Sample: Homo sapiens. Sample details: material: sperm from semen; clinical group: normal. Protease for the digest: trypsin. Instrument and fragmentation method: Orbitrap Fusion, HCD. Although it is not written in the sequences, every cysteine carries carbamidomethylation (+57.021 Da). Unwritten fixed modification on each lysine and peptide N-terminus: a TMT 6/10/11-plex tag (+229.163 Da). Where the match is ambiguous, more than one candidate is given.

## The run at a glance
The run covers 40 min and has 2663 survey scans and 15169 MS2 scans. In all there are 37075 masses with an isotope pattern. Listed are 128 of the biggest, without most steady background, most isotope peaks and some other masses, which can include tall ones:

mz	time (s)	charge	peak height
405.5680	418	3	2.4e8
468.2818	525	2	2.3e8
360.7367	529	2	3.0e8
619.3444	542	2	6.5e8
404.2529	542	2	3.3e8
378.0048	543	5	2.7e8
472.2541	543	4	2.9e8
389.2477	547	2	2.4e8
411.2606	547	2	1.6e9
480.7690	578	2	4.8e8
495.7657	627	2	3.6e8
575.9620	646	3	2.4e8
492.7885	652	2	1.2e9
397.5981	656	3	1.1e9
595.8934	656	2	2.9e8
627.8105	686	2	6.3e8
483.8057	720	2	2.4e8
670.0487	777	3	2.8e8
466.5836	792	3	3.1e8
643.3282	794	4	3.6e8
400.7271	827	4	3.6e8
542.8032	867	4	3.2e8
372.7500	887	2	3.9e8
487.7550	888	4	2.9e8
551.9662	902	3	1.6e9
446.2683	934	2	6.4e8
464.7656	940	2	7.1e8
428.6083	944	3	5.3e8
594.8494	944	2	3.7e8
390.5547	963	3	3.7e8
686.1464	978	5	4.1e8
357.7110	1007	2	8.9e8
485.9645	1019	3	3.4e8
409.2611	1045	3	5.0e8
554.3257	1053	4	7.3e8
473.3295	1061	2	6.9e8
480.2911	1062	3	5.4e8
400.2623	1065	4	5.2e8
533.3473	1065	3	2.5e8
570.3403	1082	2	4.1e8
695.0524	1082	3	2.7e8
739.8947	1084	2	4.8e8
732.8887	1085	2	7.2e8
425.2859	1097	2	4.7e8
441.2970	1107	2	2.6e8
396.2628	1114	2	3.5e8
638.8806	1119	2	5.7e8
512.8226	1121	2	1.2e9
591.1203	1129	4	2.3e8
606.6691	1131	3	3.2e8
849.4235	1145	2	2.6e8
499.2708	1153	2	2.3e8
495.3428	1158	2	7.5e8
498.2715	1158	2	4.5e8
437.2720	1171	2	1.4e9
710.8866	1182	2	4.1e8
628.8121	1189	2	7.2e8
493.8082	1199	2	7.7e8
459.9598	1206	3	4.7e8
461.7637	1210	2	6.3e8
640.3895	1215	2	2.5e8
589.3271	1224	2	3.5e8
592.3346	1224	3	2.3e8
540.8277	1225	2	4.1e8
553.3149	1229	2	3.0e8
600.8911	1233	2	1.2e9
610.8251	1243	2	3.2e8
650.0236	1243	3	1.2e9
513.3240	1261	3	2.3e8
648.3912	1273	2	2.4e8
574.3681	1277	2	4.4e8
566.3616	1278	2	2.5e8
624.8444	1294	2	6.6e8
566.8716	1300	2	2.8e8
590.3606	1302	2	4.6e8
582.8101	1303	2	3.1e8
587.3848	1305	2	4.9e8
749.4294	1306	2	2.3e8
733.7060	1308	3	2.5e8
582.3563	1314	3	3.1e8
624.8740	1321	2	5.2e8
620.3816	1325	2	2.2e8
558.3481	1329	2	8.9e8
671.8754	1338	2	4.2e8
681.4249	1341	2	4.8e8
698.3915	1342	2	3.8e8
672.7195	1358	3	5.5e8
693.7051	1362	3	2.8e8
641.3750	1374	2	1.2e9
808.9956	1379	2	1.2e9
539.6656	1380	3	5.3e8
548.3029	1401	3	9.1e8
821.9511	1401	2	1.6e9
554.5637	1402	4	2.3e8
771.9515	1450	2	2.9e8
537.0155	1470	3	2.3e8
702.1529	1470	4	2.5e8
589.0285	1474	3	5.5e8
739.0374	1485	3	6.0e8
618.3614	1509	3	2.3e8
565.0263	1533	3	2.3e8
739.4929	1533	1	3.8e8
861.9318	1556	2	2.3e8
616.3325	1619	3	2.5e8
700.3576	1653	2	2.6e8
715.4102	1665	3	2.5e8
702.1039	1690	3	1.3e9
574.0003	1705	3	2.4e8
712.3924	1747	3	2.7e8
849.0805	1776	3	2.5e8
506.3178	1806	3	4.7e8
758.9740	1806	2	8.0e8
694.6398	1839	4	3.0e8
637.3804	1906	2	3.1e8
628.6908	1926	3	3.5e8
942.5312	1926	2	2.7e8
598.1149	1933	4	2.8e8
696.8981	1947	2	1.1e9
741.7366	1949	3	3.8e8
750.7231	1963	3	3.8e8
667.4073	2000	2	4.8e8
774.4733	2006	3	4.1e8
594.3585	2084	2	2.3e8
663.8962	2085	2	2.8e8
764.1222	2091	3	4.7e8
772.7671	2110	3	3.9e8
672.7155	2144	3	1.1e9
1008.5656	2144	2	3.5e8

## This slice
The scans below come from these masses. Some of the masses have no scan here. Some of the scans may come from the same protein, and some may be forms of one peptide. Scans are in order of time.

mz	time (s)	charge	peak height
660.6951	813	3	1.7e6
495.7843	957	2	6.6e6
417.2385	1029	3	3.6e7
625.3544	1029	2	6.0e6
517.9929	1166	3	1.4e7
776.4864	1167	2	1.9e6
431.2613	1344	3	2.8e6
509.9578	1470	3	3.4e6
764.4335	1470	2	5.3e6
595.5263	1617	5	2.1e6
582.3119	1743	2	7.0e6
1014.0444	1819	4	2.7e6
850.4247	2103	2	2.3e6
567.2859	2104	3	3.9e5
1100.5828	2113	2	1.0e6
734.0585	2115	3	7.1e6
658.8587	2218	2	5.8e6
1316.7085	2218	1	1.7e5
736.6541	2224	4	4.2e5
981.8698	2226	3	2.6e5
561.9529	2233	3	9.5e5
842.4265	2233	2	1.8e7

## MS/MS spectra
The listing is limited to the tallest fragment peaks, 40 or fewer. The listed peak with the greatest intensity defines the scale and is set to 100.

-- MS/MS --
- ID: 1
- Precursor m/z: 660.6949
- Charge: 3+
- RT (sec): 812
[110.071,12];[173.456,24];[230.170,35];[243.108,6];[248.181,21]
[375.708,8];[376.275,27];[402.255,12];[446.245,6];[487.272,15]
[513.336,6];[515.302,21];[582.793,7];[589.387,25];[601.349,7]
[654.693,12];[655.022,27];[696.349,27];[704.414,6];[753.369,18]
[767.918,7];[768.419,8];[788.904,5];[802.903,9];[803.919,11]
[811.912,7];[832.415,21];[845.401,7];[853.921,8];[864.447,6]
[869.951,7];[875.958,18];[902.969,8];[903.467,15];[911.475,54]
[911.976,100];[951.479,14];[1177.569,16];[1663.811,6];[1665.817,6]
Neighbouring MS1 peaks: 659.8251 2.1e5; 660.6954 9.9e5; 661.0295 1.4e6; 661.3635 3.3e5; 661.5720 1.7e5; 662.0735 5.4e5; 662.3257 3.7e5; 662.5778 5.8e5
Best hit: SEKPESCDNVK (99%)
Peak annotations:
y1 376.275
y3 589.387
y4 704.414
y5 864.447
y6 951.479
y8 1177.569
y9++ 767.918
b2 446.245
b3++ 402.255
b5++ 515.302
b8++ 696.349
b9++ 753.369
b10++ 802.903
prec-H2O+++ 654.693
prec-NH3+++ 655.022
whole tag 230.170
y9++ M+1 768.419

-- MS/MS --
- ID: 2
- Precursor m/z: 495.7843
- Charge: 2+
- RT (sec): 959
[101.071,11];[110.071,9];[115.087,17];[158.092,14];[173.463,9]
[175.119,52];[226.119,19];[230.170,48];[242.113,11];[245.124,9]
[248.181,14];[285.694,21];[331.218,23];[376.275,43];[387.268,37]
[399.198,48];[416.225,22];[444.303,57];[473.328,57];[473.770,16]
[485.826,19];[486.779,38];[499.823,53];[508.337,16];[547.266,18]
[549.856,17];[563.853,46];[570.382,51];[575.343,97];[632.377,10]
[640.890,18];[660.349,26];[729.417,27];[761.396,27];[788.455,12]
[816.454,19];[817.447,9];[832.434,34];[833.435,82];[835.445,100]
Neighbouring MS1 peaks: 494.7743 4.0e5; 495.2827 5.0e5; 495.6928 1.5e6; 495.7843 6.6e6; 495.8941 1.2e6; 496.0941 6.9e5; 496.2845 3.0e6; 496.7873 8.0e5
Best hit: TIMPGSR (95%)
Peak annotations:
y1 175.119
y4 416.225
y5 547.266
y6 660.349
b1 331.218
b2 444.303
b3 575.343
b5 729.417
b6 816.454
y1-NH3 158.092
y2-NH3 245.124
y4-NH3 399.198
a6 788.455
prec-H2O++ 486.779
PGS internal 242.113
whole tag 230.170

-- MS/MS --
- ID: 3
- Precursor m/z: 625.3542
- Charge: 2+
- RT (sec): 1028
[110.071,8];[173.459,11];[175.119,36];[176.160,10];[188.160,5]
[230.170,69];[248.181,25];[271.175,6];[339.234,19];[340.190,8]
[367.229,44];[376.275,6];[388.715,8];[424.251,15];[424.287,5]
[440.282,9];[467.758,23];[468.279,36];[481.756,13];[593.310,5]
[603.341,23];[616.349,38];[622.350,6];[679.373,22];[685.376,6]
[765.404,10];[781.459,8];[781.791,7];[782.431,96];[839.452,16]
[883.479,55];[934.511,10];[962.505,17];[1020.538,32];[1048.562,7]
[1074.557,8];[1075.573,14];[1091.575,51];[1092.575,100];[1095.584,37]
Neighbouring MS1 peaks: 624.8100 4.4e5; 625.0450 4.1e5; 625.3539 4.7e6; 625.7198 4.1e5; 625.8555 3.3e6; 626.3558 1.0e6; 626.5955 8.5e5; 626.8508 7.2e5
Best hit: HTPGGPWIR (99%)
Peak annotations:
y1 175.119
y6 685.376
y7 782.431
y8 883.479
b1 367.229
b2 468.279
b4 622.350
b5 679.373
b5++ 340.190
b6++ 388.715
b7 962.505
b7++ 481.756
y2-NH3 271.175
y7-NH3 765.404
a1 339.234
a2 440.282
a7 934.511
prec-H2O++ 616.349
immonium H 110.071
whole tag 230.170

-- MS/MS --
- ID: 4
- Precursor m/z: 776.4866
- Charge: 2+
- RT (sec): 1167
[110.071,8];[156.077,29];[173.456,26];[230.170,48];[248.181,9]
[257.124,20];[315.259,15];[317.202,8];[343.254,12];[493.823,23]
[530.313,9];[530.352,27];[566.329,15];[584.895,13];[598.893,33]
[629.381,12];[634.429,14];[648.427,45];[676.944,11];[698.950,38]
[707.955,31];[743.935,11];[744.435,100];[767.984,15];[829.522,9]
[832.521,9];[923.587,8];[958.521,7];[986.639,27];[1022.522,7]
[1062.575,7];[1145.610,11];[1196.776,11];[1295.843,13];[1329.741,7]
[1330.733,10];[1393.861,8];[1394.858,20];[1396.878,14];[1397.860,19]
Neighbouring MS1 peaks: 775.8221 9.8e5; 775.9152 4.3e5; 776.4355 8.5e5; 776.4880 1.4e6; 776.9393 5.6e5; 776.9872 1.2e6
Best hit: SVNVKPLVTH (99%)
Peak annotations:
y1 156.077
y2 257.124
y5 566.329
y6 923.587
b1 317.202
b3 530.313
b4 629.381
b5 986.639
b5++ 493.823
b7 1196.776
b7++ 598.893
b8 1295.843
b8++ 648.427
b9++ 698.950
immonium H 110.071
whole tag 230.170

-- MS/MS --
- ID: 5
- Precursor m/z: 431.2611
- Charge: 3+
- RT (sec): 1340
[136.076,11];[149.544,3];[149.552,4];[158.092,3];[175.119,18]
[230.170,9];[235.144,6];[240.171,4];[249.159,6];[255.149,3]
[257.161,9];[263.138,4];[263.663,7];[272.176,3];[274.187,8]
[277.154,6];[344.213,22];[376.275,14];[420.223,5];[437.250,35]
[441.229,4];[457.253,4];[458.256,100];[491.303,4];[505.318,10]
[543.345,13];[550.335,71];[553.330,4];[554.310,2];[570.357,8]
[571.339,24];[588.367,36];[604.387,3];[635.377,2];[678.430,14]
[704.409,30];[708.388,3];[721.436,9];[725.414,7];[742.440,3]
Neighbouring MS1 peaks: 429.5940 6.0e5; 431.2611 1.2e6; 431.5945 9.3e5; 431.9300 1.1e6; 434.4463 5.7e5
Best hit: no reliable match

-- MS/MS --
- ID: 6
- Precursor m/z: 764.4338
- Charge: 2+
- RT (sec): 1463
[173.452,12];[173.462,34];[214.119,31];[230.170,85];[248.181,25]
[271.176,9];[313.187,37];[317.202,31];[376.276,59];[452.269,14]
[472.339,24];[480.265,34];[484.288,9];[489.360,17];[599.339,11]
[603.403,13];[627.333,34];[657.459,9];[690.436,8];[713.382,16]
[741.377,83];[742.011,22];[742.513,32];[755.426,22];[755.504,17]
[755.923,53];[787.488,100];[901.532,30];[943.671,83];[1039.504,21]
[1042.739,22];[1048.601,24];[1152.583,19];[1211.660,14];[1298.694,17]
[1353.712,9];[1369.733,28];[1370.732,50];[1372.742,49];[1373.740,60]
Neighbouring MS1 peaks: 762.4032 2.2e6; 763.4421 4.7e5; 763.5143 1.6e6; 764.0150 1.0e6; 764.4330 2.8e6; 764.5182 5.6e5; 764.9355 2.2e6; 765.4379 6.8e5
Best hit: SYFNPSNIK (99%)
Peak annotations:
y1 376.276
y2 489.360
y3 603.403
y4 690.436
y5 787.488
y6 901.532
y7 1048.601
y8 1211.660
b1 317.202
b2 480.265
b3 627.333
b4 741.377
b7 1039.504
b8 1152.583
a2 452.269
a3 599.339
a4 713.382
prec-H2O++ 755.426
prec-NH3++ 755.923
whole tag 230.170

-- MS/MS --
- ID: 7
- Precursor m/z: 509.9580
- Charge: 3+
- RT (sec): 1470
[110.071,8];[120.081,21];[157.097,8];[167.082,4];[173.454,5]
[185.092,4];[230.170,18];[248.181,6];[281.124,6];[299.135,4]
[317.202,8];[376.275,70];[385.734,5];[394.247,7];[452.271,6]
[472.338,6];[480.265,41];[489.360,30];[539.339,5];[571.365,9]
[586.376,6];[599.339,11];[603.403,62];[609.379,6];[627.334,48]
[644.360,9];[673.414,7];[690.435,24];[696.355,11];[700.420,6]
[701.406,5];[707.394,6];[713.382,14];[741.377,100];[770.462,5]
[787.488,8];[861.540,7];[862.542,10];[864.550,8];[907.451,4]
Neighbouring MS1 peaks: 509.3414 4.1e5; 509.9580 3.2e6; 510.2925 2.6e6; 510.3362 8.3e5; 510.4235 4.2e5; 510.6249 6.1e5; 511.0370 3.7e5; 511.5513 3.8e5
The same neutral mass as scan 6, at another charge and at about the same time. Recurring here: that scan's b2, b3, b4, y1, y2, y3, y4 and y5.
Best hit: SYFNPSNIK (99%)
Peak annotations:
y1 376.275
y2 489.360
y3 603.403
y4 690.435
y5 787.488
y5++ 394.247
b1 317.202
b2 480.265
b3 627.334
b4 741.377
y2-NH3 472.338
y3-NH3 586.376
y4-NH3 673.414
y5-NH3 770.462
y5-NH3++ 385.734
b6-H2O 907.451
a2 452.271
a3 599.339
a4 713.382
PS-CO internal 157.097
PS-H2O internal 167.082
PS internal 185.092
NPS-H2O internal 281.124
NPS internal 299.135
immonium F 120.081
whole tag 230.170

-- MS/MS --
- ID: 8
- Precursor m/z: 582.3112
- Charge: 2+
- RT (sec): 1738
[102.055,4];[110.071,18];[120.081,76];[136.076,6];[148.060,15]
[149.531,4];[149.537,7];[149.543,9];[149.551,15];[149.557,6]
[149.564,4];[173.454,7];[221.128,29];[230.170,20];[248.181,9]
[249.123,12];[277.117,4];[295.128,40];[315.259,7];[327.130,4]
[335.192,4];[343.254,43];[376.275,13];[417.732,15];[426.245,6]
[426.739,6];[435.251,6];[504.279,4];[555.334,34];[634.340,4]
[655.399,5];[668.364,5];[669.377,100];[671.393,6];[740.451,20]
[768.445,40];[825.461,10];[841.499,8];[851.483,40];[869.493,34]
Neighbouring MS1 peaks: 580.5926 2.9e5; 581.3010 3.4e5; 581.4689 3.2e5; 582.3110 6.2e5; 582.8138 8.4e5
Best hit: LPDNVTFE (99%)
Peak annotations:
y1 148.060
y2 295.128
b1 343.254
b3 555.334
b4 669.377
b5 768.445
b6 869.493
y2-H2O 277.117
b6-H2O 851.483
a1 315.259
a5 740.451
a6 841.499
TF-CO internal 221.128
TF internal 249.123
PDN internal 327.130
immonium E 102.055
immonium F 120.081
whole tag 230.170

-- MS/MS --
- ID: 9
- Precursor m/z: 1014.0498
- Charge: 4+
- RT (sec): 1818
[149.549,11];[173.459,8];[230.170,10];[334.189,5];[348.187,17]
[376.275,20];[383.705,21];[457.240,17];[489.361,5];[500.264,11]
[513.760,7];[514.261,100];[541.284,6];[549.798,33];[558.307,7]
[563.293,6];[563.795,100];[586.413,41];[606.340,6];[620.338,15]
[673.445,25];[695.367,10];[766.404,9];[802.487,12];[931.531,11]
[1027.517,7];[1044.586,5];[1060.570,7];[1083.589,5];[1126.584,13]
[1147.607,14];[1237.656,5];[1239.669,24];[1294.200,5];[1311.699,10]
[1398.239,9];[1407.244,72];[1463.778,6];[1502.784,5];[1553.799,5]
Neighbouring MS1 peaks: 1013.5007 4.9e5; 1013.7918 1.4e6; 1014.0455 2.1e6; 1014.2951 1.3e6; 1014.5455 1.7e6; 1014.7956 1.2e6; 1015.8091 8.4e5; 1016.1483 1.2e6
Best hit: AQEHAFNVIPELEQEKLDQNLSEEESPIK picked at isotope +1 (90%)
Peak annotations:
y1 376.275
y2 489.361
y3 586.413
y4 673.445
y5 802.487
y6 931.531
y7 1060.570
y8 1147.607
y11 1502.784
y14++ 1044.586
y17++ 1237.656
y18++ 1294.200
y20++ 1407.244
y21++ 1463.778
b3 558.307
b4 695.367
b4++ 348.187
b5 766.404
b5++ 383.705
b6++ 457.240
b7 1027.517
b7++ 514.261
b8 1126.584
b8++ 563.795
b9 1239.669
b9++ 620.338
y20-H2O++ 1398.239
b3-NH3 541.284
whole tag 230.170

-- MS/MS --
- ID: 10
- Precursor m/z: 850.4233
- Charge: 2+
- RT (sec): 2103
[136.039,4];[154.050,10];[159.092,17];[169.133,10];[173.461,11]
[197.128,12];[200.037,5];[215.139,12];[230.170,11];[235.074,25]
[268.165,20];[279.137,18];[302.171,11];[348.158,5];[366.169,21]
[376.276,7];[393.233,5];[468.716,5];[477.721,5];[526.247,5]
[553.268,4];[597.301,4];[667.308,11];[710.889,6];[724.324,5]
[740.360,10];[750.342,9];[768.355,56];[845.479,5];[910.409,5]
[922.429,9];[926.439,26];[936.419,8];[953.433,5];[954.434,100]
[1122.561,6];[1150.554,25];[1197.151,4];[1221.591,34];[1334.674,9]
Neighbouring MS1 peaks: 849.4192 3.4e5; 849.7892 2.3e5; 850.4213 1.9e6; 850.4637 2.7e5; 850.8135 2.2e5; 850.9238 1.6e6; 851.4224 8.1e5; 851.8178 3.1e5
Best hit: YCNTWPVAISM(ox)L (99%)
Peak annotations:
y2 279.137
y3 366.169
b1 393.233
b2 553.268
b3 667.308
b4 768.355
b5 954.434
b7 1150.554
b8 1221.591
b9 1334.674
y2-CH4SO 215.139
y3-CH4SO 302.171
y3-H2O 348.158
b4-H2O 750.342
b5-H2O 936.419
a4 740.360
a5 926.439
a7 1122.561
PV-CO internal 169.133
PV internal 197.128
SM(ox) internal 235.074
PVA internal 268.165
immonium W 159.092
whole tag 230.170

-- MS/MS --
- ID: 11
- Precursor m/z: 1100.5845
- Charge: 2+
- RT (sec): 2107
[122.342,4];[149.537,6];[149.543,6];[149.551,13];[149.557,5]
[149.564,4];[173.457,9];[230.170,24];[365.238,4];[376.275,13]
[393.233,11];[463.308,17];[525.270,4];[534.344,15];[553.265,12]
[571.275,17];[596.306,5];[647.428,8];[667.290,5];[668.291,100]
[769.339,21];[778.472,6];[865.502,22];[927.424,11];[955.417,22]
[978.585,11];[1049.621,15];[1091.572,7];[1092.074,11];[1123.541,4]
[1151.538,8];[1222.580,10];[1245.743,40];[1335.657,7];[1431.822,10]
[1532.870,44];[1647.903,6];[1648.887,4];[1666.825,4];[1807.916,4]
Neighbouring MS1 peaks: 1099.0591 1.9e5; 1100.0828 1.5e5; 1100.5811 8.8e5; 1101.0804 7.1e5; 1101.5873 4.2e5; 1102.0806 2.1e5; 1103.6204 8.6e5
Best hit: YCN(deam)TWPVAISMLASK (99%)
Peak annotations:
y1 376.275
y2 463.308
y3 534.344
y4 647.428
y5 778.472
y6 865.502
y7 978.585
y8 1049.621
y10 1245.743
y11 1431.822
y12 1532.870
y13 1647.903
y14 1807.916
b1 393.233
b2 553.265
b3 668.291
b4 769.339
b5 955.417
b7 1151.538
b8 1222.580
b9 1335.657
b12 1666.825
a1 365.238
a2 525.270
a5 927.424
a7 1123.541
prec-H2O++ 1091.572
prec-NH3++ 1092.074
whole tag 230.170

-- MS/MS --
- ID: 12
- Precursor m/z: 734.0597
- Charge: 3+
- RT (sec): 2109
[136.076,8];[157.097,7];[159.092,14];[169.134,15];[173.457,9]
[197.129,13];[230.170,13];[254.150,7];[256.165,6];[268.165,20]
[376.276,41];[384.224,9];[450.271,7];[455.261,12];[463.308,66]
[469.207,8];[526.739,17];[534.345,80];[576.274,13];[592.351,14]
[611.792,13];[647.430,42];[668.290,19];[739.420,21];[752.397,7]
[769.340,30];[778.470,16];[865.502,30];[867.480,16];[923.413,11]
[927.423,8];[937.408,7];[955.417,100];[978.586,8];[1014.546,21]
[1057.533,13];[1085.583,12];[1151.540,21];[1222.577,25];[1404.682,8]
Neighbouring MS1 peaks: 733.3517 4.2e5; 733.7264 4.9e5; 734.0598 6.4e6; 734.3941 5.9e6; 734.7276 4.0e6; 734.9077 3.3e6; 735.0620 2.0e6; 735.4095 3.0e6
Same neutral mass as scan 11, in a different charge state and at about the same time. Shared peaks include that scan's b8, y1, y2, y3, y4, y5, y6 and y7.
Best hit: YCN(deam)TWPVAISMLASK (98%)
Peak annotations:
y1 376.276
y2 463.308
y3 534.345
y4 647.430
y5 778.470
y6 865.502
y7 978.586
b3 668.290
b4 769.340
b5 955.417
b7 1151.540
b8 1222.577
b5-H2O 937.408
b10-H2O 1404.682
a5 927.423
PV-CO internal 169.134
PV internal 197.129
PVA internal 268.165
immonium Y 136.076
immonium W 159.092
whole tag 230.170

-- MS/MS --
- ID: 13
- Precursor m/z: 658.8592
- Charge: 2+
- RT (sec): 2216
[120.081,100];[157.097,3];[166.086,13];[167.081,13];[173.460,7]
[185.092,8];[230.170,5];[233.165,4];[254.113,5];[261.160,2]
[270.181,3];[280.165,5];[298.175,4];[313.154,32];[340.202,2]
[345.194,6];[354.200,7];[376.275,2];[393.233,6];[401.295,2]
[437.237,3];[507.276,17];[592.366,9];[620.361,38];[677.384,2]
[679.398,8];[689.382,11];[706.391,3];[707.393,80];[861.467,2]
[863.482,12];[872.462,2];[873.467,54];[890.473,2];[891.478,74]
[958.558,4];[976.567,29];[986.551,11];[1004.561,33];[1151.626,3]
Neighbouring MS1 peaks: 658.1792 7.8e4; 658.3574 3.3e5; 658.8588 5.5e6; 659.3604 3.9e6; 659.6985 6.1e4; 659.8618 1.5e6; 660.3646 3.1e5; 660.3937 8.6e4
Best hit: YNLSPSIFF (99%)
Peak annotations:
y1 166.086
y2 313.154
b1 393.233
b2 507.276
b3 620.361
b4 707.393
b6 891.478
b7 1004.561
b8 1151.626
b4-H2O 689.382
b6-H2O 873.467
b7-H2O 986.551
a3 592.366
a4 679.398
a6 863.482
a7 976.567
SP-CO internal 157.097
SP-H2O internal 167.081
SP internal 185.092
IF-CO internal 233.165
IF internal 261.160
LSP-H2O internal 280.165
LSP internal 298.175
immonium F 120.081
whole tag 230.170

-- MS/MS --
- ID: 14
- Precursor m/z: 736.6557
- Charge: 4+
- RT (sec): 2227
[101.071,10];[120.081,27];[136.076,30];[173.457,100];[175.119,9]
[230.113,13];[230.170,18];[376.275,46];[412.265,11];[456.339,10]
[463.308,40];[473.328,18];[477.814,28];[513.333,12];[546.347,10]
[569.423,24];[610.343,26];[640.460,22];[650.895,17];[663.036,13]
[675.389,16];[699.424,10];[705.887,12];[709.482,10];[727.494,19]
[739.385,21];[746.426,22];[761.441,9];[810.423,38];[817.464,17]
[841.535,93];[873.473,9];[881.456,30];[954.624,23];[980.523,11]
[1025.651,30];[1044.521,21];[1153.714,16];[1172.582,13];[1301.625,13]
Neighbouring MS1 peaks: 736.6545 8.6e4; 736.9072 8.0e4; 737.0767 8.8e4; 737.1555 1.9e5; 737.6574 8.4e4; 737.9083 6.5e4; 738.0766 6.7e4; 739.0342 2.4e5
Best hit: ILLASNLAQFLTQEQYAAEM(ox)SK (99%)
Peak annotations:
y1 376.275
y2 463.308
y3 610.343
y4 739.385
y5 810.423
y6 881.456
y7 1044.521
y8 1172.582
y9 1301.625
b2 456.339
b3 569.423
b4 640.460
b5 727.494
b6 841.535
b7 954.624
b8 1025.651
b9 1153.714
y3-CH4SO 546.347
y4-CH4SO 675.389
y5-CH4SO 746.426
y6-CH4SO 817.464
y7-CH4SO 980.523
b5-H2O 709.482
TQ internal 230.113
immonium Q 101.071
immonium F 120.081
immonium Y 136.076
whole tag 230.170

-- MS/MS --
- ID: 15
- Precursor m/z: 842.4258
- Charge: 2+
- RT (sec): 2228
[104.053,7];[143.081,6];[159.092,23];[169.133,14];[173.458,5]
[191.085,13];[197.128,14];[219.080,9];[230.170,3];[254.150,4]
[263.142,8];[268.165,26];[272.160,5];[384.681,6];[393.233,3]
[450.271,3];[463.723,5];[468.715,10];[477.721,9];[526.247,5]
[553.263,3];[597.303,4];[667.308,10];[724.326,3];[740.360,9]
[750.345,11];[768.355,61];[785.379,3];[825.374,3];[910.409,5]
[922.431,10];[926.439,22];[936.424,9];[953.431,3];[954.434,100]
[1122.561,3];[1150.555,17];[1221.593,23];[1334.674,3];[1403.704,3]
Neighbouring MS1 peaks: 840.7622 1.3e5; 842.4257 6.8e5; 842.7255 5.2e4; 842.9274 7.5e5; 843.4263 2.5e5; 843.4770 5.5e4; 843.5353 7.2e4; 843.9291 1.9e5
Against scan 10, this peptide measures about 16.00 Da lighter. Shared peaks include scan 10's b1, b2, b3, b4, b5, b7, b8 and b9. Moved by the same mass: scan 10's y2 to 263.142.
Best hit: YCNTWPVAISML (99%)
Peak annotations:
y2 263.142
b1 393.233
b2 553.263
b3 667.308
b4 768.355
b5 954.434
b7 1150.555
b8 1221.593
b9 1334.674
b4-H2O 750.345
b5-H2O 936.424
b10-H2O 1403.704
a4 740.360
a5 926.439
a7 1122.561
PV-CO internal 169.133
SM-CO internal 191.085
PV internal 197.128
SM internal 219.080
AIS-H2O internal 254.150
PVA internal 268.165
AIS internal 272.160
immonium M 104.053
immonium W 159.092
whole tag 230.170

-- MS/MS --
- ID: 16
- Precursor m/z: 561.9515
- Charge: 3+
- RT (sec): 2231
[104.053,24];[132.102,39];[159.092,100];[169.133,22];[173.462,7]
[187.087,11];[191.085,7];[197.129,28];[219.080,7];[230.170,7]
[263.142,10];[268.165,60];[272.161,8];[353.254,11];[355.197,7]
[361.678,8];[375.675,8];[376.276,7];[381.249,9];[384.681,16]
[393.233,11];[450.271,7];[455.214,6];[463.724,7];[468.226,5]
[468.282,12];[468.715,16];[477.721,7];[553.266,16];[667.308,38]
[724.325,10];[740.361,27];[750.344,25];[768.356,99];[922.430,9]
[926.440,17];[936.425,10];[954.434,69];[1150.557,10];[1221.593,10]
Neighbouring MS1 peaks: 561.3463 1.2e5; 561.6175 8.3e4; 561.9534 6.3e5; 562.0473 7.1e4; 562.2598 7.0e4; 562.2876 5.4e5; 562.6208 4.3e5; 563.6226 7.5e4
The same neutral mass as scan 15, at another charge and at about the same time. The peaks in common include that scan's b1, b2, b3, b4, b5, b7, b8 and y2.
Best hit: YCNTWPVAISML (99%)
Peak annotations:
y1 132.102
y2 263.142
b1 393.233
b2 553.266
b3 667.308
b4 768.356
b5 954.434
b7 1150.557
b8 1221.593
b4-H2O 750.344
b5-H2O 936.425
a4 740.361
a5 926.440
PV-CO internal 169.133
SM-CO internal 191.085
PV internal 197.129
SM internal 219.080
PVA internal 268.165
AIS internal 272.161
PVAI internal 381.249
PVAIS internal 468.282
immonium M 104.053
immonium W 159.092
whole tag 230.170

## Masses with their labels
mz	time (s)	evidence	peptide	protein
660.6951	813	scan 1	SEKPESCDNVK	KIF3A
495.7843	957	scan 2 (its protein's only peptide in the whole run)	TIMPGSR	FHL5 (rests on one peptide)
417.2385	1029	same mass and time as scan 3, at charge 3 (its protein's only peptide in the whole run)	HTPGGPWIR	GMPPA (rests on one peptide)
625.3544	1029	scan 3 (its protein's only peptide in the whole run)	HTPGGPWIR	GMPPA (rests on one peptide)
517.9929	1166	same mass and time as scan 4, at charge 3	SVNVKPLVTH	SORD
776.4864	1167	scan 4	SVNVKPLVTH	SORD
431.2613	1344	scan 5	unlabelled	-
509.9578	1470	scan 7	SYFNPSNIK	PLCZ1
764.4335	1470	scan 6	SYFNPSNIK	PLCZ1
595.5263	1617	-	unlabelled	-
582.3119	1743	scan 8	LPDNVTFE	SORD
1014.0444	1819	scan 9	AQEHAFNVIPELEQEKLDQNLSEEESPIK picked at isotope +1	FSIP2
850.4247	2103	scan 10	YCNTWPVAISM(ox)L	SORD
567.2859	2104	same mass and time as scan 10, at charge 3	YCNTWPVAISM(ox)L	SORD
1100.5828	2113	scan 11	YCN(deam)TWPVAISMLASK	SORD
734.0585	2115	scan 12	YCN(deam)TWPVAISMLASK	SORD
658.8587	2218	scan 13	YNLSPSIFF	SORD
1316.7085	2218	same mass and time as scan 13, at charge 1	YNLSPSIFF	SORD
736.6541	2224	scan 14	ILLASNLAQFLTQEQYAAEM(ox)SK	PLCZ1
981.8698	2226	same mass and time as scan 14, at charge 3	ILLASNLAQFLTQEQYAAEM(ox)SK	PLCZ1
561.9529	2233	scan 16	YCNTWPVAISML	SORD
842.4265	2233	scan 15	YCNTWPVAISML	SORD

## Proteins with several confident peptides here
- Scans 4, 8, 10, 11, 12, 13, 15 and 16: 5 peptides of Sorbitol dehydrogenase (SORD, Q00796). These scans cover residues 111-119, 143-150 and 300-324 of its 357 residues.
- Scans 6, 7 and 14: 2 peptides of 1-phosphatidylinositol 4,5-bisphosphate phosphodiesterase zeta-1 (PLCZ1, Q86YW0). These scans cover residues 86-107 and 469-477 of its 608 residues.